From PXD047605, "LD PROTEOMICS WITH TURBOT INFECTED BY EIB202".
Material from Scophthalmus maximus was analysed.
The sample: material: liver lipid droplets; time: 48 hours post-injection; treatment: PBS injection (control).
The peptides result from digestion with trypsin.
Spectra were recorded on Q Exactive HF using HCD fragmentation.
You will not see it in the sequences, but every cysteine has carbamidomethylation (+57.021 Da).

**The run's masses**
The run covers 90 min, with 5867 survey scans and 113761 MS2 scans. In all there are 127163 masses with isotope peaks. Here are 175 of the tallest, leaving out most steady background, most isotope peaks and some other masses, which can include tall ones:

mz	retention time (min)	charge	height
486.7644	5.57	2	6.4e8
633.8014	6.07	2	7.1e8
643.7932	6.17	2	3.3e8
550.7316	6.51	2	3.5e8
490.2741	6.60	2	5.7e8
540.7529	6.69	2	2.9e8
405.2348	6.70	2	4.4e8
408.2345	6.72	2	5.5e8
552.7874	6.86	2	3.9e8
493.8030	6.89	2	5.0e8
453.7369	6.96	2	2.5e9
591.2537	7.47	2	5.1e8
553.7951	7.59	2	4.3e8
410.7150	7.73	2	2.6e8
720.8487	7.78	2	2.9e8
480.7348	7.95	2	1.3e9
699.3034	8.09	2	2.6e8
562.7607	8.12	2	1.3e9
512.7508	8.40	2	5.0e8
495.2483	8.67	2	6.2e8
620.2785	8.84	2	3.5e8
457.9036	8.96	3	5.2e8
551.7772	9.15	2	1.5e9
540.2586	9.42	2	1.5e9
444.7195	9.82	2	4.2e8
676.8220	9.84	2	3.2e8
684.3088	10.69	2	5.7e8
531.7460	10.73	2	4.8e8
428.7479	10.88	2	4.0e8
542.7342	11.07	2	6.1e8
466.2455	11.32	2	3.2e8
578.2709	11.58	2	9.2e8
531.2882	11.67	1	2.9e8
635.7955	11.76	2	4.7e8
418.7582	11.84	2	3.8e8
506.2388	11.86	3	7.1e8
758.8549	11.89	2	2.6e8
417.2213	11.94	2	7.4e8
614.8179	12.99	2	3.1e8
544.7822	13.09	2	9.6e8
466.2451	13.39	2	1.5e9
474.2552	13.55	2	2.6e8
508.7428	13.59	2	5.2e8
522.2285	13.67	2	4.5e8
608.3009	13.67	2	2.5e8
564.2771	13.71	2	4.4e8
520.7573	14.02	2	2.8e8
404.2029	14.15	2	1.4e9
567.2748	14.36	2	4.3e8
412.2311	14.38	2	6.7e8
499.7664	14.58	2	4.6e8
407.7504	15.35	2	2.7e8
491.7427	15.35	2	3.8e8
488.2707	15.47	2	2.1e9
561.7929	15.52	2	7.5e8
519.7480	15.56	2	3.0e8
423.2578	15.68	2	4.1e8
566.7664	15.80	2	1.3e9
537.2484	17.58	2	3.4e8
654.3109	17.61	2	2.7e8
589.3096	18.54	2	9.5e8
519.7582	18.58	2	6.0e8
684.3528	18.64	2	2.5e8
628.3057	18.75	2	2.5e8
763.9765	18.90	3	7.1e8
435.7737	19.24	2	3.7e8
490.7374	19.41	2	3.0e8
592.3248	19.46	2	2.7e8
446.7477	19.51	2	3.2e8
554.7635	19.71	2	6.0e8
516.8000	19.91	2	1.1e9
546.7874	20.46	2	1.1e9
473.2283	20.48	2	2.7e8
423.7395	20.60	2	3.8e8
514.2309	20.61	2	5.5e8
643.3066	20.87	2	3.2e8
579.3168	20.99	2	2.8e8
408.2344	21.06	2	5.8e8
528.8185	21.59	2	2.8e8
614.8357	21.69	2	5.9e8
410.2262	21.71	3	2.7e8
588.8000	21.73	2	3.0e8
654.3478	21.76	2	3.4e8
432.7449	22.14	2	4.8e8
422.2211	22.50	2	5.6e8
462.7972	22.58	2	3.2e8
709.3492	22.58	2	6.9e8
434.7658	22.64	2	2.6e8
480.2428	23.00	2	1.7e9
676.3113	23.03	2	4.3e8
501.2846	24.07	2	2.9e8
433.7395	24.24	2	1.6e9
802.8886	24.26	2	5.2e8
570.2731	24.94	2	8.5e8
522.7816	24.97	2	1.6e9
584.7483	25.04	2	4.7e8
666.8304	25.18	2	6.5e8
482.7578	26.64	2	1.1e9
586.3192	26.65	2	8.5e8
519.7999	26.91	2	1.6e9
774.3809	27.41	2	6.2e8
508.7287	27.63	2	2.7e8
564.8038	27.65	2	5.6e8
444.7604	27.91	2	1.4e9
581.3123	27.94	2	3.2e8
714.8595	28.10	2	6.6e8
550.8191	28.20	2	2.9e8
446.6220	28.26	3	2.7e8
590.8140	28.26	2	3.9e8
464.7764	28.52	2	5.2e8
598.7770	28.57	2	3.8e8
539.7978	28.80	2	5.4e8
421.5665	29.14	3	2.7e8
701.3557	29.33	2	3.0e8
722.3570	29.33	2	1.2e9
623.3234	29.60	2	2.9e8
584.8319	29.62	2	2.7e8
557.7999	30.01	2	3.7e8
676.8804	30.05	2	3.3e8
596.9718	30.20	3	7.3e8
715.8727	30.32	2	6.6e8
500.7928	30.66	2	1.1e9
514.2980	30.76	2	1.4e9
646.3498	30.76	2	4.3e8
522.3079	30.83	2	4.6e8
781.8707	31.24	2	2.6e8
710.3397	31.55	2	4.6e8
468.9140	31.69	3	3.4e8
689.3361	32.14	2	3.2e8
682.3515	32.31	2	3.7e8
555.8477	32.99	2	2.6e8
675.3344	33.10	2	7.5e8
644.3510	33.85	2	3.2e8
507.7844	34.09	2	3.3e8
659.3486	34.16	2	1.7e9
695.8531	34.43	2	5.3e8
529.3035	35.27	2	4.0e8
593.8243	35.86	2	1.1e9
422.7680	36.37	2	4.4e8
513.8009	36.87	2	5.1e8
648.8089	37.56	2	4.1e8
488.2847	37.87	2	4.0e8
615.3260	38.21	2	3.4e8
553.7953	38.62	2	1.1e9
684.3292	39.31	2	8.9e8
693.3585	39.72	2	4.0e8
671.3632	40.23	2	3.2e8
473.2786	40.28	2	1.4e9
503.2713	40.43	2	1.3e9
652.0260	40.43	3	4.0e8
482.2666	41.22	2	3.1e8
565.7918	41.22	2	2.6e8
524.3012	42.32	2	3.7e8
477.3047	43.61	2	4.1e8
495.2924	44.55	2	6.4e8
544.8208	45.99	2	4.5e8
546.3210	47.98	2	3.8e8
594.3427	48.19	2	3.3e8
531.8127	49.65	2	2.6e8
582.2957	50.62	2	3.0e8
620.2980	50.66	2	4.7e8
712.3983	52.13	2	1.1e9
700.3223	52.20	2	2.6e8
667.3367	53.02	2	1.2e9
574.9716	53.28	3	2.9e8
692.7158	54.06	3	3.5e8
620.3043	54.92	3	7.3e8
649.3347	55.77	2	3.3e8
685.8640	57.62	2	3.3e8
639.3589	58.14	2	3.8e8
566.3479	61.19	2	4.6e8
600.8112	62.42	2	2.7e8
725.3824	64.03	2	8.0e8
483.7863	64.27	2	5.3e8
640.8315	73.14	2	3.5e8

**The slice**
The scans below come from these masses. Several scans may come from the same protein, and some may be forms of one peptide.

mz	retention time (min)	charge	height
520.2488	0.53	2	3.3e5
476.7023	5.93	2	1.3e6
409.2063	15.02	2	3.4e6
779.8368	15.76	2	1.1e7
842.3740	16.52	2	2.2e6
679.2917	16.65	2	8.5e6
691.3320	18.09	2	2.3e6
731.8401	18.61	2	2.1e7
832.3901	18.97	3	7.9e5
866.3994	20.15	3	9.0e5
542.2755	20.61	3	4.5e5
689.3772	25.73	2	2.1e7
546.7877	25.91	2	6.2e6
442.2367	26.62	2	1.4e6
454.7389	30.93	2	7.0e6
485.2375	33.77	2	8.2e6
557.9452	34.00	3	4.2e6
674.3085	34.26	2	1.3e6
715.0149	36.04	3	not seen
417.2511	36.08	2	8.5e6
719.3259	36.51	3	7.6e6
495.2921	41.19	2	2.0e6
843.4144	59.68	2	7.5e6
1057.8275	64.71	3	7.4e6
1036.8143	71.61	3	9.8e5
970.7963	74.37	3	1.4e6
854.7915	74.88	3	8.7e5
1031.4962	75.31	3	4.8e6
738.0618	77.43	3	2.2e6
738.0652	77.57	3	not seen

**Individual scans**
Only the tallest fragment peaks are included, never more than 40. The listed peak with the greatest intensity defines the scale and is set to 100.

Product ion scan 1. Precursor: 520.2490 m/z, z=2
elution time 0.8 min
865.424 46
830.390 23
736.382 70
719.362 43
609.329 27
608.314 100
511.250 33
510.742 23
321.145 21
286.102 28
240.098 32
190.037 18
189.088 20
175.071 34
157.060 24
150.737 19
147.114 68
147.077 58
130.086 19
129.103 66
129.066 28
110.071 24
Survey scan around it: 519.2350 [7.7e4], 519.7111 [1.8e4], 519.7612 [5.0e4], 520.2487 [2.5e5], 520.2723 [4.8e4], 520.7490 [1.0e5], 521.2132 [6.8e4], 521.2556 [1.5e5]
Fragment assignments: 147.114 [y1 +K], 608.314 [y6], 736.382 [y7 +Q], 865.424 [y8 +E], 175.071 [b2 +SS], 129.103 [y1-H2O], 130.086 [y1-NH3], 719.362 [y7-NH3], 157.060 [b2-H2O], 286.102 [b3-H2O], 147.077 [a2], 511.250 [precursor-H2O 2+], 189.088 [int ST]
Candidates:
1. SSEQSSTSVK: 90%
Protein: Protein AMBP (LOC118284630, A0A2U9CEV4)

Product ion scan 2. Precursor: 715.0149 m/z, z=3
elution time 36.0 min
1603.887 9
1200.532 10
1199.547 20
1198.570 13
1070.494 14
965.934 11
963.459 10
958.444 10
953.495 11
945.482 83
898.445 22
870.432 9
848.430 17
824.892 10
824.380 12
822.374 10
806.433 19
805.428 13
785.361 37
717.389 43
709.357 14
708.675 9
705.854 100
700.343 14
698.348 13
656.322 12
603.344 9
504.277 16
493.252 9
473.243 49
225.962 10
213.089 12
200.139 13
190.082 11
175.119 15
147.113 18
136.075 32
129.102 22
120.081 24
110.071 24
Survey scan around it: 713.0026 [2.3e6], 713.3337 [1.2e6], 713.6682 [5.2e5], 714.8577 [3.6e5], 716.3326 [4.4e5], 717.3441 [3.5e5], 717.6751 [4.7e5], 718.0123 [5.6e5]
Fragment assignments: 175.119 [y1 +R], 504.277 [y4 +ELS], 603.344 [y5 +V], 717.389 [y6 +N], 848.430 [y7 +M], 945.482 [y8 +P], 473.243 [y8 2+], 958.444 [y16 2+], 493.252 [b4], 656.322 [b5 +Y], 785.361 [b6 +E], 898.445 [b7 +L], 1070.494 [b9 +N[+0.9840]G], 1198.570 [b10 +Q], 200.139 [a2], 110.071 [imm. H], 136.075 [imm. Y]
Candidates:
1. NLHQYELN[+0.9840]GQPMNVELSR: 95%
Protein: RNA-binding protein 14 (F2P81_002180, A0A6A4TSG3)

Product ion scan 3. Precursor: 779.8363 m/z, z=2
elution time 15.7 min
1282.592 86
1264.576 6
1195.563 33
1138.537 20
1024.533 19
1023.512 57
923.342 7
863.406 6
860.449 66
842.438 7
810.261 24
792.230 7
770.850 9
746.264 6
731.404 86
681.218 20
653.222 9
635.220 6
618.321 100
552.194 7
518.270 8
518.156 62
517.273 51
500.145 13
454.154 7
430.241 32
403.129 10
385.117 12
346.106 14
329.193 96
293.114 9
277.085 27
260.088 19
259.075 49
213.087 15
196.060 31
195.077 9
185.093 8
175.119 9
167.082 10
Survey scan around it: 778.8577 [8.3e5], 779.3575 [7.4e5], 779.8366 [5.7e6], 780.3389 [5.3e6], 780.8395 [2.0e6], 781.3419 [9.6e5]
Fragment assignments: 175.119 [y1 +R], 329.193 [y3 +PG], 430.241 [y4 +T], 517.273 [y5 +S], 618.321 [y6 +T], 731.404 [y7 +L], 860.449 [y8 +E], 1023.512 [y9 +Y], 1138.537 [y10 +D], 1195.563 [y11 +G], 1282.592 [y12 +S], 277.085 [b2 +EM[+15.9949]], 842.438 [y8-H2O], 1264.576 [y12-H2O], 213.087 [b2-CH4SO], 259.075 [b2-H2O], 346.106 [b3-H2O], 403.129 [b4-H2O], 518.156 [b5-H2O], 681.218 [b6-H2O], 810.261 [b7-H2O], 923.342 [b8-H2O], 260.088 [int SGD], 293.114 [int YE]
Candidates:
1. EM[+15.9949]SGDYELTSTPGR: 99%
Protein: Protein AMBP (LOC118284630, A0A2U9CEV4)

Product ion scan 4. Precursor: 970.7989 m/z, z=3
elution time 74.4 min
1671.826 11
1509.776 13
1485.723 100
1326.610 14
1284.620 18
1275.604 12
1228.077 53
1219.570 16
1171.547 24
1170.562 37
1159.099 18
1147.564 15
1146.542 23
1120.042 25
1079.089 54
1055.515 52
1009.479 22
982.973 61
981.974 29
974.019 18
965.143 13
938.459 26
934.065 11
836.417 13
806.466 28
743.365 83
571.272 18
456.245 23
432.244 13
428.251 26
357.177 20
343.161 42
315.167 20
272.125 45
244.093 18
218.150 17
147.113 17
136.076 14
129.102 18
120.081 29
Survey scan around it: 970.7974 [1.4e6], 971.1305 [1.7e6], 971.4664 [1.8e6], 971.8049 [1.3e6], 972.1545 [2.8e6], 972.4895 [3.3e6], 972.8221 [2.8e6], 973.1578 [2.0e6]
Fragment assignments: 147.113 [y1 +K], 218.150 [y2 +A], 432.244 [y4 +DV], 1009.479 [y9], 1146.542 [y10 +H], 1275.604 [y11 +E], 1485.723 [y13 +PL], 743.365 [y13 2+], 1671.826 [y15 +SV], 836.417 [y15 2+], 938.459 [y17 2+ +GF], 981.974 [y18 2+ +S], 1055.515 [y19 2+ +F], 1120.042 [y20 2+ +E], 1170.562 [y21 2+ +T], 1228.077 [y22 2+ +D], 1284.620 [y23 2+ +L], 272.125 [b3 +VGD], 343.161 [b4 +A], 456.245 [b5 +L], 571.272 [b6 +D], 315.167 [y6-NH3 2+], 1219.570 [y22-NH3 2+], 129.102 [a2], 428.251 [a5], 244.093 [int GDA], 357.177 [int GDAL], 120.081 [imm. F]
Candidates:
1. VGDALDTEFSGFSVPLEHSFEVDDVAK: 99%
Protein: ER membrane protein complex subunit 10 (F2P81_015275, A0A6A4SKC8)

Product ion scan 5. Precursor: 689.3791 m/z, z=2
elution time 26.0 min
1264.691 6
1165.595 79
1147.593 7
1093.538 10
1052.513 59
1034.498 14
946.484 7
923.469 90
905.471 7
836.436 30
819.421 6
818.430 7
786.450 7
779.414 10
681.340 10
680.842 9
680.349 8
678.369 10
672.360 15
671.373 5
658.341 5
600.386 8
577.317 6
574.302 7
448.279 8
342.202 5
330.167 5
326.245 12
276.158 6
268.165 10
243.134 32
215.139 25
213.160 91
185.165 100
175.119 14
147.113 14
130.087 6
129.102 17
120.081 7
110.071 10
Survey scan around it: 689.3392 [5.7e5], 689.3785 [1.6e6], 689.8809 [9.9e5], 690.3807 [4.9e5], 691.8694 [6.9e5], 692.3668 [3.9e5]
Fragment assignments: 147.113 [y1 +K], 448.279 [y4 +STL], 577.317 [y5 +E], 678.369 [y6 +T], 779.414 [y7 +T], 836.436 [y8 +G], 923.469 [y9 +S], 1052.513 [y10 +E], 1165.595 [y11 +L], 213.160 [b2 +LV], 326.245 [b3 +L], 129.102 [y1-H2O], 130.087 [y1-NH3], 818.430 [y8-H2O], 1034.498 [y10-H2O], 1147.593 [y11-H2O], 574.302 [y11-H2O 2+], 185.165 [a2], 215.139 [int TL], 243.134 [int LE], 330.167 [int LES], 342.202 [int VLE]
Candidates:
1. LVLESGTTESTLK: 99%
Protein: Protein AMBP (LOC118284630, A0A2U9CEV4)

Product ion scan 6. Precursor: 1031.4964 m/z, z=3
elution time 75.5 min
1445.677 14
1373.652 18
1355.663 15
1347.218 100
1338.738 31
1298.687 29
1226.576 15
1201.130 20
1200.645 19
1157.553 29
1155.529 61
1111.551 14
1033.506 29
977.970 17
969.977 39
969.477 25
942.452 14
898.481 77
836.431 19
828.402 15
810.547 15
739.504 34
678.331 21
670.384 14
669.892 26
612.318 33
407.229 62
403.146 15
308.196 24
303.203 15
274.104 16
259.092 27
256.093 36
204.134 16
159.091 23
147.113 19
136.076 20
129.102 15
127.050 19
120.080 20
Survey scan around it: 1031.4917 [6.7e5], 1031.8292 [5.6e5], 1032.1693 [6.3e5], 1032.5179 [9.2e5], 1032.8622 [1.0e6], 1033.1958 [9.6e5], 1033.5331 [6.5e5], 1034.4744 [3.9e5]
Fragment assignments: 147.113 [y1 +K], 407.229 [y3 +PY], 836.431 [y7], 1111.551 [y10 +STS], 1226.576 [y11 +D], 1373.652 [y12 +F], 969.477 [y17 2+], 1033.506 [y18 2+ +Q], 612.318 [b6], 1155.529 [b11], 129.102 [y1-H2O], 308.196 [int PPI], 120.080 [imm. F], 136.076 [imm. Y], 159.091 [imm. W], 969.977 [y17 2+ M+1]
Candidates:
1. LPMAAQPCTGQPPIWAFDSTSGLCVPYK: 90%
Protein: Protein AMBP (LOC118284630, A0A2U9CEV4)

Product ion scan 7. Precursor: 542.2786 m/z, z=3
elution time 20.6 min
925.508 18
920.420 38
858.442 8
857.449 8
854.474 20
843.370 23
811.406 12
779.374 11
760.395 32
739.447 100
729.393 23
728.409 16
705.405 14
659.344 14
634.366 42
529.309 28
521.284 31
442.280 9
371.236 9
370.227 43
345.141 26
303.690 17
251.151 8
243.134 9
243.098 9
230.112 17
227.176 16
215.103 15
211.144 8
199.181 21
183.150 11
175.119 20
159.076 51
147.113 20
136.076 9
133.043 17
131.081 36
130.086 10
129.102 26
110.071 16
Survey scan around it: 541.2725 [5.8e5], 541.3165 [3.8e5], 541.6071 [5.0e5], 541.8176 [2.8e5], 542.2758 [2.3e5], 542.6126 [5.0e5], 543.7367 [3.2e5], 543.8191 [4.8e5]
Fragment assignments: 175.119 [y1 +R], 659.344 [y5], 760.395 [y6 +T], 920.420 [y7 +C], 251.151 [b2 +LH], 521.284 [b5 +VGN], 634.366 [b6 +I], 705.405 [b7 +A], 110.071 [imm. H], 133.043 [imm. C(cam)]
Candidates:
1. LHVGNIACTNQELR: 99%
Protein: RNA-binding protein 14 (F2P81_002180, A0A6A4TSG3)
Apparently also in the isolation window: SAADPLSAPVR (2+, m/z 542.30): 159.076 [b2], 230.112 [b3], 345.141 [b4], 442.280 [y4], 529.309 [y5], 739.447 [y7], 854.474 [y8], 925.508 [y9]

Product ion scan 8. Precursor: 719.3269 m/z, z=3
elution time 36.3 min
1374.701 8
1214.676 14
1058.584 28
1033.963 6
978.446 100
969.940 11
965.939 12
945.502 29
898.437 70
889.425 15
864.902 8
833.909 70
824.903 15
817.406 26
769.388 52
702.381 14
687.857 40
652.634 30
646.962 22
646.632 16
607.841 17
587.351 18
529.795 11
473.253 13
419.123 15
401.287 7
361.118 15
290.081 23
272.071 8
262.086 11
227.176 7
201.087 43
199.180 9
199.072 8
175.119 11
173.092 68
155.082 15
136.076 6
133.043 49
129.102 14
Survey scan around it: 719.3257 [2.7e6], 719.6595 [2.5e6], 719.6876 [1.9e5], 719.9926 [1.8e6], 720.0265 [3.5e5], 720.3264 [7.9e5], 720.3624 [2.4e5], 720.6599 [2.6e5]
Fragment assignments: 175.119 [y1 +R], 401.287 [y3 +LL], 587.351 [y5 +GE], 702.381 [y6 +D], 817.406 [y7 +D], 945.502 [y8 +K], 473.253 [y8 2+], 1058.584 [y9 +I], 529.795 [y9 2+], 1214.676 [y11 +GV], 607.841 [y11 2+], 1374.701 [y12 +C], 687.857 [y12 2+], 769.388 [y13 2+ +Y], 833.909 [y14 2+ +E], 898.437 [y15 2+ +E], 978.446 [y16 2+ +C], 652.634 [y16 3+], 201.087 [b2 +AE], 361.118 [b3 +C], 824.903 [y14-H2O 2+], 889.425 [y15-H2O 2+], 969.940 [y16-NH3 2+], 1033.963 [y17-H2O 2+], 173.092 [a2], 199.180 [int LL-CO], 227.176 [int LL], 262.086 [int EC-CO], 272.071 [int EC-H2O], 290.081 [int EC], 419.123 [int ECE], 133.043 [imm. C(cam)], 136.076 [imm. Y]
Candidates:
1. AECEEYCGVIKDDGELLR: 99%
Protein: Protein AMBP (LOC118284630, A0A2U9CEV4)

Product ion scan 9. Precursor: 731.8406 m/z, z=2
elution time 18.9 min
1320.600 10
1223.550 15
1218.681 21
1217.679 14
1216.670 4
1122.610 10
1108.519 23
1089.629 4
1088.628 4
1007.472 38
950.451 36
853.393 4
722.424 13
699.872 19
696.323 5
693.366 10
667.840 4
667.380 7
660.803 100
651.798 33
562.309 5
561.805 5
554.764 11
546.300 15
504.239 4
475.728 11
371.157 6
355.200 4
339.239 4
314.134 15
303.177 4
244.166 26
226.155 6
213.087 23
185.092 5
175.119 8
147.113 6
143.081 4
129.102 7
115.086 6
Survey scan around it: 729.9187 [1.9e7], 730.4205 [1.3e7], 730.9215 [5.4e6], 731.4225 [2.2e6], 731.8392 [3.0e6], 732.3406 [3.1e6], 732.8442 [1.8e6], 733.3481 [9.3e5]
Fragment assignments: 175.119 [y1 +R], 303.177 [y2 +Q], 546.300 [y5 +GSV], 693.366 [y6 +F], 853.393 [y7 +C], 950.451 [y8 +P], 475.728 [y8 2+], 1007.472 [y9 +G], 504.239 [y9 2+], 1108.519 [y10 +T], 554.764 [y10 2+], 1223.550 [y11 +D], 1320.600 [y12 +P], 660.803 [y12 2+], 696.323 [y13 2+ +A], 143.081 [b2 +AA], 651.798 [y12-H2O 2+], 115.086 [a2], 185.092 [int PD-CO], 213.087 [int PD], 314.134 [int PDT], 371.157 [int PDTG]
Candidates:
1. AAPDTGPCFGSVQR: 99%
Protein: Protein AMBP (LOC118284630, A0A2U9CEV4)

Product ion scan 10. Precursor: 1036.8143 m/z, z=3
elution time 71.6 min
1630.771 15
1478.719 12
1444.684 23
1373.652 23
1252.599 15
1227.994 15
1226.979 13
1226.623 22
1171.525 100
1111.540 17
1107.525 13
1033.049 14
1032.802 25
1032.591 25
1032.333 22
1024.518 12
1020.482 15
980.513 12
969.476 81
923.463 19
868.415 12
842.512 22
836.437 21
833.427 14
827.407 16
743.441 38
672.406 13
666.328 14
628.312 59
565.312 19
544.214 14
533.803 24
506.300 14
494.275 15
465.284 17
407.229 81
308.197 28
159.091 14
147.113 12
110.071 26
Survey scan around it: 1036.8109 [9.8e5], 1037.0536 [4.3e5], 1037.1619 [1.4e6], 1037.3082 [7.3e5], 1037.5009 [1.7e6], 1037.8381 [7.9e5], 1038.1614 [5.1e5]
Against scan 6, this peptide measures about 15.95 Da heavier. The peaks in common include scan 6's y1, y3, y7, y10, y12 and y17 2+.
Fragment assignments: 147.113 [y1 +K], 407.229 [y3 +PY], 506.300 [y4 +V], 666.328 [y5 +C], 836.437 [y7 +GL], 923.463 [y8 +S], 1024.518 [y9 +T], 1111.540 [y10 +S], 1373.652 [y12 +FD], 1444.684 [y13 +A], 1630.771 [y14 +W], 969.476 [y17 2+ +PPI], 628.312 [b6], 1171.525 [b11], 1478.719 [b14 +PPI], 1107.525 [b11-CH4SO], 308.197 [int PPI], 494.275 [int PPIW], 565.312 [int PPIWA], 159.091 [imm. W]
Candidates:
1. LPM[+15.9949]AAQPCTGQPPIWAFDSTSGLCVPYK: 85%
Protein: Protein AMBP (LOC118284630, A0A2U9CEV4)

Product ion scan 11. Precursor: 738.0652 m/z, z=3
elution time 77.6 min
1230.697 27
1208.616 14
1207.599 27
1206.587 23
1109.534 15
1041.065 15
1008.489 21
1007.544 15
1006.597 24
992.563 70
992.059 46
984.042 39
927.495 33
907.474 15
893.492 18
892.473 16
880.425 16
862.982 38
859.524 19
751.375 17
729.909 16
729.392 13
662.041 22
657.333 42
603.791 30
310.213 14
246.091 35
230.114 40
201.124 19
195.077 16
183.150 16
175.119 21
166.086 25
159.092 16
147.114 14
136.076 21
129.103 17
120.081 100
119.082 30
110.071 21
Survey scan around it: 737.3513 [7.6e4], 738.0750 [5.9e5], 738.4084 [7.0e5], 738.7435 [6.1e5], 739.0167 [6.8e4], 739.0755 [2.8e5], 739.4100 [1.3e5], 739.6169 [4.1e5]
Fragment assignments: 175.119 [y1 +R], 751.375 [y6], 880.425 [y7 +E], 1008.489 [y8 +Q], 1109.534 [y9 +T], 1206.587 [y10 +P], 603.791 [y10 2+], 310.213 [b3 +LPV], 859.524 [b8], 1006.597 [b9 +F], 183.150 [a2], 120.081 [imm. F], 1207.599 [y10 M+1]
Candidates:
1. LPVLPEPLFPTQENFDVTR: 90%
Protein: Protein AMBP (LOC118284630, A0A2U9CEV4)

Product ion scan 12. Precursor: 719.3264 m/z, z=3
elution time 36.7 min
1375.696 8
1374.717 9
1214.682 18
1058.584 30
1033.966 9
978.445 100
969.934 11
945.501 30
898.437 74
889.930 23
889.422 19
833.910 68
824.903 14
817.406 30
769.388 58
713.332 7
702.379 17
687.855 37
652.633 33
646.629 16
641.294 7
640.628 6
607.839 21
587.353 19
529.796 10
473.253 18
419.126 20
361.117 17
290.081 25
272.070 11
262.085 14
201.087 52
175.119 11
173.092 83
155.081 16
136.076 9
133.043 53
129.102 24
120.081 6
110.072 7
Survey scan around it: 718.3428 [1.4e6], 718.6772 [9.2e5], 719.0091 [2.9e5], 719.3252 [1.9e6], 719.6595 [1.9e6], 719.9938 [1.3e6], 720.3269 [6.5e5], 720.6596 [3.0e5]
Same precursor as scan 8 and at about the same time. Shared peaks include scan 8's y11 2+, y12, y12 2+, y13 2+, y14 2+, y15 2+, y16 2+ and y16 3+.
Fragment assignments: 175.119 [y1 +R], 587.353 [y5], 702.379 [y6 +D], 817.406 [y7 +D], 945.501 [y8 +K], 473.253 [y8 2+], 1058.584 [y9 +I], 529.796 [y9 2+], 1214.682 [y11 +GV], 607.839 [y11 2+], 1374.717 [y12 +C], 687.855 [y12 2+], 769.388 [y13 2+ +Y], 833.910 [y14 2+ +E], 898.437 [y15 2+ +E], 978.445 [y16 2+ +C], 652.633 [y16 3+], 201.087 [b2 +AE], 361.117 [b3 +C], 824.903 [y14-H2O 2+], 889.422 [y15-H2O 2+], 969.934 [y16-NH3 2+], 1033.966 [y17-H2O 2+], 173.092 [a2], 262.085 [int EC-CO], 272.070 [int EC-H2O], 290.081 [int EC], 419.126 [int ECE], 133.043 [imm. C(cam)], 136.076 [imm. Y], 889.930 [y15-H2O 2+ M+1]
Candidates:
1. AECEEYCGVIKDDGELLR: 99%
Protein: Protein AMBP (LOC118284630, A0A2U9CEV4)

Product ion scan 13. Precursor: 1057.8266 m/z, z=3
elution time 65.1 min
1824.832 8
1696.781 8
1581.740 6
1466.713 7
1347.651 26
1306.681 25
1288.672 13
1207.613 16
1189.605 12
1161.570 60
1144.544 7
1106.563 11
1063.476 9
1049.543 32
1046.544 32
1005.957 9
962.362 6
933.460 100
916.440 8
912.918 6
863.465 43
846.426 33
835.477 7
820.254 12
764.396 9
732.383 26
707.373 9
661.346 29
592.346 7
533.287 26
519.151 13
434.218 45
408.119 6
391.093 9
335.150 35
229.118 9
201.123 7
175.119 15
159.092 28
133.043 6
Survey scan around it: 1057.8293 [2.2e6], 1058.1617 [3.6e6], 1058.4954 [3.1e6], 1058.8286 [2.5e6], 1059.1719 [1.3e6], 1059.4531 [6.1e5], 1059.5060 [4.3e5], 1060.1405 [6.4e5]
Fragment assignments: nothing assigned
Candidates: unassigned

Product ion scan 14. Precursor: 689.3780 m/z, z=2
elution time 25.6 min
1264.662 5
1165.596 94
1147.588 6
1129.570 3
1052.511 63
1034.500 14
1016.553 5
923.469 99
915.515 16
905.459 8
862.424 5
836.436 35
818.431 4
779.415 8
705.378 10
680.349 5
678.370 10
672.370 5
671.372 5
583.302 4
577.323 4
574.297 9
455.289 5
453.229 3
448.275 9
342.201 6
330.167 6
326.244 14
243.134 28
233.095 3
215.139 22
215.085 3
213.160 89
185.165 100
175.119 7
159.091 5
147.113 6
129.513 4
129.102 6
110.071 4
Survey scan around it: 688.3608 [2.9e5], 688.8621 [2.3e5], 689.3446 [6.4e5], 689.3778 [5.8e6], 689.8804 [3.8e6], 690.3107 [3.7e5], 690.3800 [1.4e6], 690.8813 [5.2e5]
Same precursor as scan 5 and at about the same time. Shared peaks include scan 5's y4, y5, y6, y7, y8, y9, y10 and y11.
Fragment assignments: 147.113 [y1 +K], 448.275 [y4 +STL], 577.323 [y5 +E], 678.370 [y6 +T], 779.415 [y7 +T], 836.436 [y8 +G], 923.469 [y9 +S], 1052.511 [y10 +E], 1165.596 [y11 +L], 583.302 [y11 2+], 1264.662 [y12 +V], 213.160 [b2 +LV], 326.244 [b3 +L], 455.289 [b4 +E], 129.102 [y1-H2O], 818.431 [y8-H2O], 905.459 [y9-H2O], 453.229 [y9-H2O 2+], 1034.500 [y10-H2O], 1147.588 [y11-H2O], 574.297 [y11-H2O 2+], 185.165 [a2], 215.139 [int TL], 243.134 [int LE], 330.167 [int LES], 342.201 [int VLE]
Candidates:
1. LVLESGTTESTLK: 99%
Protein: Protein AMBP (LOC118284630, A0A2U9CEV4)

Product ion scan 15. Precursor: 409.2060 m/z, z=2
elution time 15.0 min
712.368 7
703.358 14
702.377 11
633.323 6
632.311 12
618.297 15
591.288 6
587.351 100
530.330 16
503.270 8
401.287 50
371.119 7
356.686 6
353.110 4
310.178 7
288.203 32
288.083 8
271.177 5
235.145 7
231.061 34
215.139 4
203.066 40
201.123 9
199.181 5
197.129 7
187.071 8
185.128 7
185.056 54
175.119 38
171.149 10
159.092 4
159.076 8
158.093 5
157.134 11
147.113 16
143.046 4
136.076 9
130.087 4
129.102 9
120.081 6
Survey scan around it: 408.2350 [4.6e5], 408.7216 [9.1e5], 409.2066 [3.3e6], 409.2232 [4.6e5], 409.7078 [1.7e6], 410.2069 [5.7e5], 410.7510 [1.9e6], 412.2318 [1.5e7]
Against scan 12, this peptide measures about 1338.56 Da lighter. The peaks in common include scan 12's y1, y5 and y6.
Fragment assignments: 175.119 [y1 +R], 288.203 [y2 +L], 401.287 [y3 +L], 530.330 [y4 +E], 587.351 [y5 +G], 702.377 [y6 +D], 231.061 [b2 +DD], 288.083 [b3 +G], 158.093 [y1-NH3], 271.177 [y2-NH3], 203.066 [a2], 159.076 [int GE-CO], 187.071 [int GE]
Candidates:
1. DDGELLR: 99%
Protein: Protein AMBP (LOC118284630, A0A2U9CEV4)

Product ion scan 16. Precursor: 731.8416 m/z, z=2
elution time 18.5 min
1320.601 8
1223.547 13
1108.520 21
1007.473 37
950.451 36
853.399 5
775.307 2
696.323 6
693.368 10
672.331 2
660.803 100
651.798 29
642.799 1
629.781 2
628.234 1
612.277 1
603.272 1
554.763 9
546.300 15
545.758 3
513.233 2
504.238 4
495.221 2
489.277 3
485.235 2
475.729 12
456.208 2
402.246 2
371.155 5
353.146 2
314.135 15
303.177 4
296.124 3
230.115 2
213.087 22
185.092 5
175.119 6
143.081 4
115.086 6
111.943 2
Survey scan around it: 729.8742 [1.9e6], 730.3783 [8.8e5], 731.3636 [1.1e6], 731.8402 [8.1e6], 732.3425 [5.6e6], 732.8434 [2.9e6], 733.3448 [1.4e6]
The same precursor as scan 9 and at about the same time. Recurring here: that scan's y9, y9 2+, y10, y10 2+, y11, y12, y12 2+ and y13 2+.
Fragment assignments: 175.119 [y1 +R], 303.177 [y2 +Q], 402.246 [y3 +V], 489.277 [y4 +S], 546.300 [y5 +G], 693.368 [y6 +F], 853.399 [y7 +C], 950.451 [y8 +P], 475.729 [y8 2+], 1007.473 [y9 +G], 504.238 [y9 2+], 1108.520 [y10 +T], 554.763 [y10 2+], 1223.547 [y11 +D], 612.277 [y11 2+], 1320.601 [y12 +P], 660.803 [y12 2+], 696.323 [y13 2+ +A], 143.081 [b2 +AA], 456.208 [b5 +PDT], 513.233 [b6 +G], 545.758 [y10-H2O 2+], 603.272 [y11-H2O 2+], 651.798 [y12-H2O 2+], 495.221 [b6-H2O], 115.086 [a2], 485.235 [a6], 185.092 [int PD-CO], 213.087 [int PD], 296.124 [int PDT-H2O], 314.135 [int PDT], 371.155 [int PDTG]
Candidates:
1. AAPDTGPCFGSVQR: 99%
Protein: Protein AMBP (LOC118284630, A0A2U9CEV4)

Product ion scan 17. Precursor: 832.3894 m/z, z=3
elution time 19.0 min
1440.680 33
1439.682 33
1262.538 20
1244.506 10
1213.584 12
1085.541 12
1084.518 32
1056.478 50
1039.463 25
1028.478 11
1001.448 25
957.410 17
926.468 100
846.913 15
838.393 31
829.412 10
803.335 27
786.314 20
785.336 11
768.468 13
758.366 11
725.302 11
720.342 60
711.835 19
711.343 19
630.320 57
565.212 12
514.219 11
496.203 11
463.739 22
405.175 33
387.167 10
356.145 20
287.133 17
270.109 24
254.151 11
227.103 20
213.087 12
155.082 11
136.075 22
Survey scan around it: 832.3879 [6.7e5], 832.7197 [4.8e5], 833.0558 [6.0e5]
Fragment assignments: 630.320 [y5], 829.412 [y7 +AQ], 926.468 [y8 +P], 463.739 [y8 2+], 1213.584 [y11 +EGT], 1439.682 [y13 +PE], 720.342 [y13 2+], 846.913 [y16 2+ +PGV], 803.335 [b7], 957.410 [b9 +PG], 1056.478 [b10 +V], 711.343 [y13-H2O 2+], 711.835 [y13-NH3 2+], 838.393 [y16-NH3 2+], 786.314 [b7-NH3], 1028.478 [a10], 155.082 [int PG], 227.103 [int PE], 254.151 [int VPG], 356.145 [int PEE], 1440.680 [y13 M+1]
Candidates:
1. QDKGDCVPGVPEEGTPAQPETQR: 90%
Protein: Protein AMBP (LOC118284630, A0A2U9CEV4)

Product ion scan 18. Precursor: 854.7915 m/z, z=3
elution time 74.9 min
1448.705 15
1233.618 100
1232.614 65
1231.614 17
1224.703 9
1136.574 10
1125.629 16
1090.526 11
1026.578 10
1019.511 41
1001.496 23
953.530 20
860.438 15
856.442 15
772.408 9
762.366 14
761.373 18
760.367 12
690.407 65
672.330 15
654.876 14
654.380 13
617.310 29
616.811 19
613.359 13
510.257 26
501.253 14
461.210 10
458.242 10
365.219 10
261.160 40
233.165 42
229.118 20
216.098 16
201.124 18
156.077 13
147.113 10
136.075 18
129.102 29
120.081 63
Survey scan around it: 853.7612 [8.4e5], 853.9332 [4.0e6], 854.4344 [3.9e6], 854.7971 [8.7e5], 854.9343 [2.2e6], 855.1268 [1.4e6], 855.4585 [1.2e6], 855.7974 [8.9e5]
Fragment assignments: nothing assigned
Candidates: no reliable match

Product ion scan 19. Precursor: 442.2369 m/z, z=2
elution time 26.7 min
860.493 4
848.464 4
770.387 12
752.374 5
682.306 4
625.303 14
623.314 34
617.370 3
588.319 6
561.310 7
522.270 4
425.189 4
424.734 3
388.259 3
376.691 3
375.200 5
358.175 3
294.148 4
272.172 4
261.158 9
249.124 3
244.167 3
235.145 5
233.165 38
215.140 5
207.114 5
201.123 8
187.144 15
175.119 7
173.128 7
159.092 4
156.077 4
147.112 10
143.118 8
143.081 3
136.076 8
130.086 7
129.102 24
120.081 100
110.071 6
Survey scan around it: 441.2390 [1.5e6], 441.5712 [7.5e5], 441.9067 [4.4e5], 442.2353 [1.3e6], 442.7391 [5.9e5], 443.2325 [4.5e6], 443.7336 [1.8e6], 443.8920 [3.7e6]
Fragment assignments: 147.112 [y1 +K], 375.200 [y3 +NN], 522.270 [y4 +F], 770.387 [y6 +FT], 261.158 [b2 +LF], 623.314 [b5 +TFN], 129.102 [y1-H2O], 130.086 [y1-NH3], 358.175 [y3-NH3], 752.374 [y6-H2O], 376.691 [y6-H2O 2+], 233.165 [a2], 249.124 [int FT], 120.081 [imm. F]
Candidates:
1. LFTFNNK: 99%
Protein: Mitochondrial inner membrane protease ATP23 (ATP23, A0A2U9B1B2)

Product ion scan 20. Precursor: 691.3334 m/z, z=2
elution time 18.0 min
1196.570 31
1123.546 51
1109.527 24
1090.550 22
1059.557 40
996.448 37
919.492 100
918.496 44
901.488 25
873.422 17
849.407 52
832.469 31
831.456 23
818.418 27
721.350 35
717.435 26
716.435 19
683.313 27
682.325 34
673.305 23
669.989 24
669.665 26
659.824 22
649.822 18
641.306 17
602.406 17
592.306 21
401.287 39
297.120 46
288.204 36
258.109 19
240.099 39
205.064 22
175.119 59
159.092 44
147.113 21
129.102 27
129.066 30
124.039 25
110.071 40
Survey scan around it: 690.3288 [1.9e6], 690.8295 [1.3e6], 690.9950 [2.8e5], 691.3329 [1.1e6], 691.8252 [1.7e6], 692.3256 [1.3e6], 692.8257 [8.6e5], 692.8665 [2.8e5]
Fragment assignments: 175.119 [y1 +R], 288.204 [y2 +I], 401.287 [y3 +I], 716.435 [y6 +DTV], 831.456 [y7 +D], 918.496 [y8 +S], 258.109 [b2 +EQ], 240.099 [b2-H2O], 297.120 [b3-H2O], 717.435 [y6 M+1], 919.492 [y8 M+1]
Candidates:
1. EQGM[+15.9949]SDDTVIIR as its M+2 isotope: 99%
Protein: Protein AMBP (LOC118284630, A0A2U9CEV4)

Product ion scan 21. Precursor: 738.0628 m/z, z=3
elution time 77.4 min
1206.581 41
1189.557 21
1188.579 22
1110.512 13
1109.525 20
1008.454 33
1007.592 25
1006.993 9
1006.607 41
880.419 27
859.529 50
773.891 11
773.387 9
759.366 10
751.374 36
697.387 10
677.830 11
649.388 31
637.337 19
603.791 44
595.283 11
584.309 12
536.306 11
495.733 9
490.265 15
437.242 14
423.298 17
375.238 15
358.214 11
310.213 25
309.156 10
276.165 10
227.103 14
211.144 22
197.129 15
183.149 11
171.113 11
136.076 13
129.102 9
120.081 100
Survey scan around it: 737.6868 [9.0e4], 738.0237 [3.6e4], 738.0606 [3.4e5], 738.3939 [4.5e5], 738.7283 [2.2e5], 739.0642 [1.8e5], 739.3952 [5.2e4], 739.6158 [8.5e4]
Same precursor as scan 11 and at about the same time. The peaks in common include scan 11's b3, b8, b9, y6, y7, y9, y10 and y10 2+.
Fragment assignments: 276.165 [y2 +TR], 375.238 [y3 +V], 490.265 [y4 +D], 637.337 [y5 +F], 751.374 [y6 +N], 880.419 [y7 +E], 1109.525 [y9 +TQ], 1206.581 [y10 +P], 603.791 [y10 2+], 211.144 [b2 +LP], 310.213 [b3 +V], 423.298 [b4 +L], 649.388 [b6 +PE], 859.529 [b8 +PL], 1006.607 [b9 +F], 358.214 [y3-NH3], 495.733 [y8-H2O 2+], 1188.579 [y10-H2O], 1189.557 [y10-NH3], 595.283 [y10-NH3 2+], 773.387 [y13-H2O 2+], 773.891 [y13-NH3 2+], 183.149 [a2], 197.129 [int PV], 227.103 [int PE], 437.242 [int LPEP], 536.306 [int PVLPE], 584.309 [int PEPLF], 120.081 [imm. F]
Candidates:
1. LPVLPEPLFPTQENFDVTR: 99%
Protein: Protein AMBP (LOC118284630, A0A2U9CEV4)

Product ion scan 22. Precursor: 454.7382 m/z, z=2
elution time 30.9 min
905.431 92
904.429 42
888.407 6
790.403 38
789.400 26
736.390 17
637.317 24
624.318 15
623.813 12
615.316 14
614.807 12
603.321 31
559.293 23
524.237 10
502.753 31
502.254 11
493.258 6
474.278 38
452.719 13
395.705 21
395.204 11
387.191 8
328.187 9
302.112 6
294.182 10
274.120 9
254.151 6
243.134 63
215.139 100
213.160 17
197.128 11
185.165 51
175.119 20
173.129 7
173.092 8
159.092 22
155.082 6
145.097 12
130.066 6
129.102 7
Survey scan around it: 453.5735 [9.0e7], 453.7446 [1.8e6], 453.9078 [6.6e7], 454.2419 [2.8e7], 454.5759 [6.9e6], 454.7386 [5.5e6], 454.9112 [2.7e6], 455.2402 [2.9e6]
Fragment assignments: 294.182 [y2 +FK], 524.237 [y4 +DD], 637.317 [y5 +L], 736.390 [y6 +V], 173.092 [b2 +AT], 129.102 [y1-H2O], 155.082 [b2-H2O], 254.151 [b3-H2O], 145.097 [a2]
Candidates:
1. ATVLDDFK: 85%
Protein: Protein AMBP (LOC118284630, A0A2U9CEV4)
Apparently also in the isolation window: IELVDWEGNKR (3+, m/z 453.57): 175.119 [y1], 243.134 [b2], 474.278 [y4], 603.321 [y5], 789.400 [y6], 904.429 [y7]

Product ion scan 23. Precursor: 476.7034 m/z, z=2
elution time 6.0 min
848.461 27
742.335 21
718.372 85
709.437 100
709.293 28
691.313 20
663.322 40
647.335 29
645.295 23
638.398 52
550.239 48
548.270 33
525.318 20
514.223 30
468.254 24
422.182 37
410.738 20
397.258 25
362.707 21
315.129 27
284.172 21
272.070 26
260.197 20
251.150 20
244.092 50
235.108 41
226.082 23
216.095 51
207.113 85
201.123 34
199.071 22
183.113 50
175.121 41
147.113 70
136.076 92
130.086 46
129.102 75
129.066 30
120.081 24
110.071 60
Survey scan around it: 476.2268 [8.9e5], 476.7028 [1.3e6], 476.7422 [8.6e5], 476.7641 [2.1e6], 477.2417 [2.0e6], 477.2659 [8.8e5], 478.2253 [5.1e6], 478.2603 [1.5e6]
Fragment assignments: 175.121 [y1 +R], 422.182 [y3 +SC], 550.239 [y4 +Q], 663.322 [y5 +L], 272.070 [b2-H2O]
Candidates:
1. ECLQSCR: 90%
Protein: Protein AMBP (LOC118284630, A0A2U9CEV4)
Apparently also in the isolation window: NEALQHIK (2+, m/z 476.76): 147.113 [y1], 244.092 [b2], 260.197 [y2], 315.129 [b3], 397.258 [y3], 525.318 [y4], 638.398 [y5], 709.437 [y6]

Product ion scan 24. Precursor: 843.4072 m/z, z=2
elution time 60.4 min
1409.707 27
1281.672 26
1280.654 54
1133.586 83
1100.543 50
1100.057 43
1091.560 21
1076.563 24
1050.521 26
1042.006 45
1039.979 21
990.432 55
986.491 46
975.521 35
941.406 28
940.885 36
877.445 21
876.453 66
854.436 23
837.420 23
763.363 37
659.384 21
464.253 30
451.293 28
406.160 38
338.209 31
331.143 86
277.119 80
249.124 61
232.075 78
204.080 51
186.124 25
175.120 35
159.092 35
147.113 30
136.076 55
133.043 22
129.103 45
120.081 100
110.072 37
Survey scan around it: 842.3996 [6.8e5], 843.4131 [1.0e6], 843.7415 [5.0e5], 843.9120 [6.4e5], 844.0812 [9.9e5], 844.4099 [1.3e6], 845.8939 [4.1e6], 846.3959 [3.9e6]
Fragment assignments: 147.113 [y1 +K], 763.363 [y6], 876.453 [y7 +L], 975.521 [y8 +V], 1076.563 [y9 +T], 1133.586 [y10 +G], 1280.654 [y11 +F], 1409.707 [y12 +E], 277.119 [b2 +FE], 406.160 [b3 +E], 129.103 [y1-H2O], 249.124 [a2], 120.081 [imm. F], 133.043 [imm. C(cam)]
Candidates:
1. FEEFGTVLECDIVK: 99%
Protein: RNA-binding protein 14 (F2P81_002180, A0A6A4TSG3)

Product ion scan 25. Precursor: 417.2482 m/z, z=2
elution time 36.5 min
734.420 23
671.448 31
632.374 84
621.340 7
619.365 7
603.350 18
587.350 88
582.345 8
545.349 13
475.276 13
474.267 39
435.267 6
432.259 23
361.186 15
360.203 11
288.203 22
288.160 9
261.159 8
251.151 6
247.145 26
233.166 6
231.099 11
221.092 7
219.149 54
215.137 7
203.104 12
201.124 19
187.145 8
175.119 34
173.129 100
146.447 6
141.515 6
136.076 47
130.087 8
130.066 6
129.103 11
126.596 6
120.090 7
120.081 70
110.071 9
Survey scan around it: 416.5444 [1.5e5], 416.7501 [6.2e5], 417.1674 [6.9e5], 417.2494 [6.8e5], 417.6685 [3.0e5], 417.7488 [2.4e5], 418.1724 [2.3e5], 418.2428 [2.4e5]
Fragment assignments: 175.119 [y1 +R], 361.186 [y3 +AD], 474.267 [y4 +L], 587.350 [y5 +L], 734.420 [y6 +F], 247.145 [b2 +VF], 219.149 [a2], 120.081 [imm. F]
Candidates:
1. VFLLADR: 90%
Protein: ER membrane protein complex subunit 10 (F2P81_015275, A0A6A4SKC8)

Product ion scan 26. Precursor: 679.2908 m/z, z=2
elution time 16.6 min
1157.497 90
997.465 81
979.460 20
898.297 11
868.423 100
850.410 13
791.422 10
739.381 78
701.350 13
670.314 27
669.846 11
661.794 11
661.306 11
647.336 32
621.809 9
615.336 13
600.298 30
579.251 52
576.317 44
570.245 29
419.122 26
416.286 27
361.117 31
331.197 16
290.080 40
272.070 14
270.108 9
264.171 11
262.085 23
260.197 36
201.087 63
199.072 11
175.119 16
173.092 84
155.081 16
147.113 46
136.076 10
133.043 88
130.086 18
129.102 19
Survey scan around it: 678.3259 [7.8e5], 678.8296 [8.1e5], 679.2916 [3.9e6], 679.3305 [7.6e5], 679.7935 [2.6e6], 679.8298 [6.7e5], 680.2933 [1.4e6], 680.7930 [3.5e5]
Relative to scan 12, this peptide measures about 798.39 Da lighter. Shared peaks include that scan's b2 and b3. Shifted by that mass, divided by the ion's charge: scan 12's y8 to 147.113 (y1 here), y9 to 260.197 (y2 here), y11 to 416.286 (y4 here), y12 to 576.317 (y5 here), y16 2+ to 579.251 (y9 2+ here).
Fragment assignments: 147.113 [y1 +K], 260.197 [y2 +I], 416.286 [y4 +GV], 576.317 [y5 +C], 739.381 [y6 +Y], 868.423 [y7 +E], 997.465 [y8 +E], 1157.497 [y9 +C], 579.251 [y9 2+], 201.087 [b2 +AE], 361.117 [b3 +C], 129.102 [y1-H2O], 130.086 [y1-NH3], 850.410 [y7-H2O], 979.460 [y8-H2O], 570.245 [y9-H2O 2+], 173.092 [a2], 262.085 [int EC-CO], 272.070 [int EC-H2O], 290.080 [int EC], 419.122 [int ECE], 133.043 [imm. C(cam)], 136.076 [imm. Y]
Candidates:
1. AECEEYCGVIK: 99%
Protein: Protein AMBP (LOC118284630, A0A2U9CEV4)

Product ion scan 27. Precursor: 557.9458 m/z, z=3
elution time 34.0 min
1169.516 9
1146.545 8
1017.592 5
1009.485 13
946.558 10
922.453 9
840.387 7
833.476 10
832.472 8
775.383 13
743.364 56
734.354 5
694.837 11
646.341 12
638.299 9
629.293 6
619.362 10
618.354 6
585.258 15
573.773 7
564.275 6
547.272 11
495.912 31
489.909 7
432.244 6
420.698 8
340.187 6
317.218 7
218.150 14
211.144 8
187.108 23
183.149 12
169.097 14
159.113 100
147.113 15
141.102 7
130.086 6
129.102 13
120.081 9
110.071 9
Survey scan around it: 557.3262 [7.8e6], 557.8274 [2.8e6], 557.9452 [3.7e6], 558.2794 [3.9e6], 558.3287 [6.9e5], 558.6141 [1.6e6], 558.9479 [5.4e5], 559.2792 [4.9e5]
Compared with scan 4, the neutral mass is about 1238.56 Da lighter. Recurring here: scan 4's y1, y2, y4, y9, y10 and y13 2+.
Fragment assignments: 147.113 [y1 +K], 218.150 [y2 +A], 317.218 [y3 +V], 159.113 [y3 2+], 432.244 [y4 +D], 547.272 [y5 +D], 646.341 [y6 +V], 775.383 [y7 +E], 922.453 [y8 +F], 1009.485 [y9 +S], 1146.545 [y10 +H], 573.773 [y10 2+], 638.299 [y11 2+ +E], 694.837 [y12 2+ +L], 743.364 [y13 2+ +P], 495.912 [y13 3+], 187.108 [b2 +SV], 129.102 [y1-H2O], 130.086 [y1-NH3], 629.293 [y11-H2O 2+], 734.354 [y13-H2O 2+], 169.097 [b2-H2O], 183.149 [int PL-CO], 211.144 [int PL], 340.187 [int PLE], 564.275 [int PLEHS], 110.071 [imm. H], 120.081 [imm. F]
Candidates:
1. SVPLEHSFEVDDVAK: 99%
Protein: ER membrane protein complex subunit 10 (F2P81_015275, A0A6A4SKC8)

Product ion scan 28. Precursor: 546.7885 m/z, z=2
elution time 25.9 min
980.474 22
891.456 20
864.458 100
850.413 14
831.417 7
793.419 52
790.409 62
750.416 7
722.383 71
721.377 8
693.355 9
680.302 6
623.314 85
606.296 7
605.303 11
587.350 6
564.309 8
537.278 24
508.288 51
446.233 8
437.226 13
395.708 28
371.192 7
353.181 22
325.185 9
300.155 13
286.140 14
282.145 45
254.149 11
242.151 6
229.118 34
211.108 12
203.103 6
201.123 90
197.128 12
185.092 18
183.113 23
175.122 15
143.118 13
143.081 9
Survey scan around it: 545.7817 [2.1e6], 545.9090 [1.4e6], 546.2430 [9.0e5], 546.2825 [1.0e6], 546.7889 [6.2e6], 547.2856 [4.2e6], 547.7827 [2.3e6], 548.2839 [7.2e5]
Fragment assignments: 175.122 [y1 +R], 508.288 [y4 +GLY], 623.314 [y5 +D], 722.383 [y6 +V], 793.419 [y7 +A], 864.458 [y8 +A], 229.118 [b2 +EV], 300.155 [b3 +A], 371.192 [b4 +A], 605.303 [y5-H2O], 211.108 [b2-H2O], 282.145 [b3-H2O], 353.181 [b4-H2O], 201.123 [a2], 143.081 [int AA], 242.151 [int VAA], 286.140 [int AVD]
Candidates:
1. EVAAVDGLYR: 99%
Protein: ER membrane protein complex subunit 10 (F2P81_015275, A0A6A4SKC8)

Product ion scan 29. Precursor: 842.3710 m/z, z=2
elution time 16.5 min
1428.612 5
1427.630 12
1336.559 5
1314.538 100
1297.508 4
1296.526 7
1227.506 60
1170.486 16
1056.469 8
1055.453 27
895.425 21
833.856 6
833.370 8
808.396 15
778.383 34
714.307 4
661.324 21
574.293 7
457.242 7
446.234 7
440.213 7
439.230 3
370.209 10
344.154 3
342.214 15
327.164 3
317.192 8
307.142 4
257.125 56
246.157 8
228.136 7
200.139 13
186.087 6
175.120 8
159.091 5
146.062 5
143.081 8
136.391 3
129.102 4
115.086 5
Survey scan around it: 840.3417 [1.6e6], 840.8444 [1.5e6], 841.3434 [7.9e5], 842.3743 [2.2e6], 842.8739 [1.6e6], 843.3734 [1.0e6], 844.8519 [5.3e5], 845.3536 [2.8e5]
Fragment assignments: 175.120 [y1 +R], 246.157 [y2 +A], 317.192 [y3 +A], 446.234 [y4 +E], 574.293 [y5 +Q], 661.324 [y6 +S], 808.396 [y7 +F], 895.425 [y8 +S], 1055.453 [y9 +C], 1170.486 [y10 +D], 1227.506 [y11 +G], 1314.538 [y12 +S], 1427.630 [y13 +L], 714.307 [y13 2+], 143.081 [b2 +AA], 257.125 [b3 +N], 370.209 [b4 +L], 457.242 [b5 +S], 1296.526 [y12-H2O], 1297.508 [y12-NH3], 439.230 [b5-H2O], 440.213 [b5-NH3], 115.086 [a2], 342.214 [a4], 833.370 [precursor-H2O 2+], 833.856 [precursor-NH3 2+], 186.087 [int AN], 200.139 [int NL-CO], 228.136 [int NL]
Candidates:
1. AANLSGDCSFSQEAAR: 99%
Protein: Mitochondrial inner membrane protease ATP23 (ATP23, A0A2U9B1B2)

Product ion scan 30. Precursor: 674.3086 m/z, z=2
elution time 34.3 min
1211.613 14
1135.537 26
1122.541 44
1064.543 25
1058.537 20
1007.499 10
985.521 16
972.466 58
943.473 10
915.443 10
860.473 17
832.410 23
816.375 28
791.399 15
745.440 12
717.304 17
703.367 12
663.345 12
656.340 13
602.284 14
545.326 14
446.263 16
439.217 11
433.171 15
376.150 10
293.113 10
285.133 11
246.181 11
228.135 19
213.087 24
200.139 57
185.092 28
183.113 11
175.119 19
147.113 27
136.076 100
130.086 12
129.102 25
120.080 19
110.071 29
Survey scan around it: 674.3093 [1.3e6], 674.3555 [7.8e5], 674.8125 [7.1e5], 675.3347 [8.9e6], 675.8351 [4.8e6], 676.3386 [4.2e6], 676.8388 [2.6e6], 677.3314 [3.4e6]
Fragment assignments: 147.113 [y1 +K], 439.217 [y3 +YE], 602.284 [y4 +Y], 717.304 [y5 +D], 816.375 [y6 +V], 915.443 [y7 +V], 972.466 [y8 +G], 1135.537 [y9 +Y], 213.087 [b2 +DP], 376.150 [b3 +Y], 433.171 [b4 +G], 129.102 [y1-H2O], 130.086 [y1-NH3], 185.092 [a2], 293.113 [int YE], 136.076 [imm. Y]
Candidates:
1. DPYGVVDYYEK: 99%
Protein: RNA-binding protein 14 (F2P81_002180, A0A6A4TSG3)

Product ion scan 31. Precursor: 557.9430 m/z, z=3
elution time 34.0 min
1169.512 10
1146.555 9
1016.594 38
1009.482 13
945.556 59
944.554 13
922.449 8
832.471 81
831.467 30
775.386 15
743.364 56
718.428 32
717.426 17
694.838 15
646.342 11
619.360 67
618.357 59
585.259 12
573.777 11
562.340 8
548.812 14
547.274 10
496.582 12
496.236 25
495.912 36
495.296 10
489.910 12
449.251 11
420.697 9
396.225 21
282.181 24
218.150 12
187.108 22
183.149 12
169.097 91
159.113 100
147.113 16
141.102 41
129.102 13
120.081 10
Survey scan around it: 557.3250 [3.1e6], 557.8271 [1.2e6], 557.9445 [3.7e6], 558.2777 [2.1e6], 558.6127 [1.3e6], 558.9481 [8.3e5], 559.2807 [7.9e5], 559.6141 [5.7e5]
Same precursor as scan 27 and at about the same time. Shared peaks include scan 27's y7, y8, y9, y10, y10 2+, y12 2+, y13 2+ and y13 3+.
Fragment assignments: 147.113 [y1 +K], 218.150 [y2 +A], 159.113 [y3 2+ +V], 547.274 [y5 +DD], 646.342 [y6 +V], 775.386 [y7 +E], 922.449 [y8 +F], 1009.482 [y9 +S], 1146.555 [y10 +H], 573.777 [y10 2+], 694.838 [y12 2+ +LE], 743.364 [y13 2+ +P], 495.912 [y13 3+], 187.108 [b2 +SV], 129.102 [y1-H2O], 496.236 [y9-H2O 2+], 169.097 [b2-H2O], 120.081 [imm. F]
Candidates:
1. SVPLEHSFEVDDVAK: 99%
Protein: ER membrane protein complex subunit 10 (F2P81_015275, A0A6A4SKC8)

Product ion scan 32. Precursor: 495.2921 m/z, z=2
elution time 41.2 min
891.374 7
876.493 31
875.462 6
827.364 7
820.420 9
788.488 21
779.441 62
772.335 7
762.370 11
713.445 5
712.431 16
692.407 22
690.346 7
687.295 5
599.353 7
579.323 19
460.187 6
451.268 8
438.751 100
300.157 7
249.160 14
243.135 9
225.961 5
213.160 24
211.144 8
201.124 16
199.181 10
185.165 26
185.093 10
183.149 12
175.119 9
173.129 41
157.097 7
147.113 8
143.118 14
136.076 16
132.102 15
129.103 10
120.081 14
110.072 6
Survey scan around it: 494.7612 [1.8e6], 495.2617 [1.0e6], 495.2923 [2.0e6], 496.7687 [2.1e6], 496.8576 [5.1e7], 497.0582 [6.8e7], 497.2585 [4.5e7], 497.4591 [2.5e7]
Fragment assignments: 175.119 [y1 +R], 451.268 [y3 +YL], 579.323 [y4 +Q], 692.407 [y5 +L], 779.441 [y6 +S], 876.493 [y7 +P], 438.751 [y7 2+], 211.144 [b2 +LP], 183.149 [a2], 157.097 [int PS-CO], 173.129 [int SL-CO], 185.093 [int PS], 201.124 [int SL], 136.076 [imm. Y]
Candidates:
1. LPSLQYLR: 99%
Protein: Lumican (LUM, A0A8D2ZKP2)

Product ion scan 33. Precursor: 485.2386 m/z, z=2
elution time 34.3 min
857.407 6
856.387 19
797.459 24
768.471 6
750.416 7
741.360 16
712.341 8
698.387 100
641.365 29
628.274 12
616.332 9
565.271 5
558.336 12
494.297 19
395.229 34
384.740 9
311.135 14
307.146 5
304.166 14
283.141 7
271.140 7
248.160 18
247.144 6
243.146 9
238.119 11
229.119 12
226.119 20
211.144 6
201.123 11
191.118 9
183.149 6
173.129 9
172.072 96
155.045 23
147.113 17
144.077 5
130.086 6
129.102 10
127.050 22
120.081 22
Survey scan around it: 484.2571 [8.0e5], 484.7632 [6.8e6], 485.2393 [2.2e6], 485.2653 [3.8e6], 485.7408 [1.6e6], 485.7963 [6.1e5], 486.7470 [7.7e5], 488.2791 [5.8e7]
Fragment assignments: 147.113 [y1 +K], 307.146 [y2 +C], 628.274 [y5 +SSF], 741.360 [y6 +L], 856.387 [y7 +D], 229.119 [b2 +ID], 129.102 [y1-H2O], 130.086 [y1-NH3], 201.123 [a2], 120.081 [imm. F]
Candidates:
1. IDLSSFCK: 99%
Protein: Lumican (LUM, A0A8D2ZKP2)
Apparently also in the isolation window: GNVGFVFTK (2+, m/z 484.76): 172.072 [b2], 248.160 [y2], 271.140 [b3], 395.229 [y3], 494.297 [y4], 641.365 [y5], 698.387 [y6], 797.459 [y7]

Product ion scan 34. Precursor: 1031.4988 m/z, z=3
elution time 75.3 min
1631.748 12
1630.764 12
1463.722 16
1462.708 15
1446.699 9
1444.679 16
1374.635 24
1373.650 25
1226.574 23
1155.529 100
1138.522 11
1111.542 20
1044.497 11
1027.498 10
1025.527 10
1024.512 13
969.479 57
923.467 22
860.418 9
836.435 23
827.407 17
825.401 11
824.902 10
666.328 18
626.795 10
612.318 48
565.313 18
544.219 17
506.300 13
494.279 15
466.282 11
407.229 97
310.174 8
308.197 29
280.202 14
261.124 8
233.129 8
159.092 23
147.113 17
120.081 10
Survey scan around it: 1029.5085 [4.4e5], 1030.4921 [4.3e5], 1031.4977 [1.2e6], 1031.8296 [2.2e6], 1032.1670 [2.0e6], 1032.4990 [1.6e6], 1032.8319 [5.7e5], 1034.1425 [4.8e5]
Same precursor as scan 6 and at about the same time. Recurring here: scan 6's b11, y1, y3, y7, y10, y11, y12 and y17 2+.
Fragment assignments: 147.113 [y1 +K], 310.174 [y2 +Y], 407.229 [y3 +P], 506.300 [y4 +V], 666.328 [y5 +C], 836.435 [y7 +GL], 923.467 [y8 +S], 1024.512 [y9 +T], 1111.542 [y10 +S], 1226.574 [y11 +D], 1373.650 [y12 +F], 1444.679 [y13 +A], 1630.764 [y14 +W], 969.479 [y17 2+ +PPI], 612.318 [b6], 1155.529 [b11], 1462.708 [b14 +PPI], 233.129 [int PY-CO], 261.124 [int PY], 308.197 [int PPI], 494.279 [int PPIW], 544.219 [int PCTGQ], 565.313 [int PPIWA], 120.081 [imm. F], 159.092 [imm. W], 1463.722 [b14 M+1]
Candidates:
1. LPMAAQPCTGQPPIWAFDSTSGLCVPYK: 99%
Protein: Protein AMBP (LOC118284630, A0A2U9CEV4)

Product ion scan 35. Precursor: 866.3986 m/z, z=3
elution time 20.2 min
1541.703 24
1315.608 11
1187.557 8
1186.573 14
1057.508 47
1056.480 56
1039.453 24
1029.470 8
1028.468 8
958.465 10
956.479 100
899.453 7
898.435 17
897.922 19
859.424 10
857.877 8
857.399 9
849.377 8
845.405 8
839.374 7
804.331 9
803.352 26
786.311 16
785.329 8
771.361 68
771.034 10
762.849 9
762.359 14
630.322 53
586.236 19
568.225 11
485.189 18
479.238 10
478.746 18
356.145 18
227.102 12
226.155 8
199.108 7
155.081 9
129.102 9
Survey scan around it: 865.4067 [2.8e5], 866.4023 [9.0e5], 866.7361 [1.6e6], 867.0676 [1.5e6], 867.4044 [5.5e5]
Fragment assignments: 630.322 [y5], 859.424 [y7 +TQ], 956.479 [y8 +P], 478.746 [y8 2+], 1057.508 [y9 +T], 1186.573 [y10 +E], 1315.608 [y11 +E], 1541.703 [y13 +PE], 771.361 [y13 2+], 897.922 [y16 2+ +PGV], 1056.480 [b10], 762.359 [y13-H2O 2+], 762.849 [y13-NH3 2+], 785.329 [b7-H2O], 786.311 [b7-NH3], 1039.453 [b10-NH3], 155.081 [int PG], 199.108 [int TP], 227.102 [int PE], 356.145 [int PEE], 485.189 [int PEEE], 586.236 [int PEEET]
Candidates:
1. QDKGDCVPGVPEEETPTQPETQR: 90%
Protein: a variant or close relative of Protein AMBP (LOC118284630, A0A2U9CEV4)

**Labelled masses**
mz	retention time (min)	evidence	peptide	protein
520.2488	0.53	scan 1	SSEQSSTSVK	Protein AMBP (A0A2U9CEV4)
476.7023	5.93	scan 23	ECLQSCR	Protein AMBP (A0A2U9CEV4)
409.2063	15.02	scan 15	DDGELLR	Protein AMBP (A0A2U9CEV4)
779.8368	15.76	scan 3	EM[+15.9949]SGDYELTSTPGR	Protein AMBP (A0A2U9CEV4)
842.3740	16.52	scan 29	AANLSGDCSFSQEAAR	ATP23
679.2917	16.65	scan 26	AECEEYCGVIK	Protein AMBP (A0A2U9CEV4)
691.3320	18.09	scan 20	EQGM[+15.9949]SDDTVIIR as its M+2 isotope	Protein AMBP (A0A2U9CEV4)
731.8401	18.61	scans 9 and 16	AAPDTGPCFGSVQR	Protein AMBP (A0A2U9CEV4)
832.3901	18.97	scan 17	QDKGDCVPGVPEEGTPAQPETQR	Protein AMBP (A0A2U9CEV4)
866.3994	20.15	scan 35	QDKGDCVPGVPEEETPTQPETQR	a variant or close relative of Protein AMBP (A0A2U9CEV4)
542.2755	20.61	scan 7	LHVGNIACTNQELR	RNA-binding protein 14 (A0A6A4TSG3)
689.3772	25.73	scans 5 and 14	LVLESGTTESTLK	Protein AMBP (A0A2U9CEV4)
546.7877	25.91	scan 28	EVAAVDGLYR	ER membrane protein complex subunit 10 (A0A6A4SKC8)
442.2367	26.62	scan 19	LFTFNNK	ATP23
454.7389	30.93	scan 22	ATVLDDFK	Protein AMBP (A0A2U9CEV4)
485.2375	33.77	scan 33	IDLSSFCK	LUM
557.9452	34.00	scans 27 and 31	SVPLEHSFEVDDVAK	ER membrane protein complex subunit 10 (A0A6A4SKC8)
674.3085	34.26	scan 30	DPYGVVDYYEK	RNA-binding protein 14 (A0A6A4TSG3)
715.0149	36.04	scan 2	NLHQYELN[+0.9840]GQPMNVELSR	RNA-binding protein 14 (A0A6A4TSG3)
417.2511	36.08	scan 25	VFLLADR	ER membrane protein complex subunit 10 (A0A6A4SKC8)
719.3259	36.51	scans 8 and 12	AECEEYCGVIKDDGELLR	Protein AMBP (A0A2U9CEV4)
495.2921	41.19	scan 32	LPSLQYLR	LUM
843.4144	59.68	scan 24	FEEFGTVLECDIVK	RNA-binding protein 14 (A0A6A4TSG3)
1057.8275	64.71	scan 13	unlabelled	-
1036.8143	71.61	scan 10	LPM[+15.9949]AAQPCTGQPPIWAFDSTSGLCVPYK	Protein AMBP (A0A2U9CEV4)
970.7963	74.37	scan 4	VGDALDTEFSGFSVPLEHSFEVDDVAK	ER membrane protein complex subunit 10 (A0A6A4SKC8)
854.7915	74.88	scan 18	unlabelled	-
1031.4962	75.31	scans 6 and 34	LPMAAQPCTGQPPIWAFDSTSGLCVPYK	Protein AMBP (A0A2U9CEV4)
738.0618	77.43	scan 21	LPVLPEPLFPTQENFDVTR	Protein AMBP (A0A2U9CEV4)
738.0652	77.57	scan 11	LPVLPEPLFPTQENFDVTR	Protein AMBP (A0A2U9CEV4)

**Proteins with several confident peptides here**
- Scans 1, 3, 5, 6, 8, 9, 10, 11, 12, 14, 15, 16, 17, 20, 21, 22, 23, 26, 34 and 35: 14 peptides of Protein AMBP (LOC118284630, A0A2U9CEV4) or of its close relatives.
- Scans 2, 7, 24 and 30: 4 peptides of RNA-binding protein 14 (F2P81_002180, A0A6A4TSG3). These scans cover residues 389-406, 415-428, 431-444 and 635-645 of its 1221 residues.
- Scans 4, 25, 27, 28 and 31: 4 peptides of ER membrane protein complex subunit 10 (F2P81_015275, A0A6A4SKC8). These scans cover residues 32-58, 92-101 and 107-113 of its 317 residues.
- Scans 19 and 29: 2 peptides of Mitochondrial inner membrane protease ATP23 (ATP23, A0A2U9B1B2). These scans cover residues 32-38 and 141-156 of its 233 residues.
- Scans 32 and 33: 2 peptides of Lumican (LUM, A0A8D2ZKP2). These scans cover residues 363-370 and 424-431 of its 473 residues.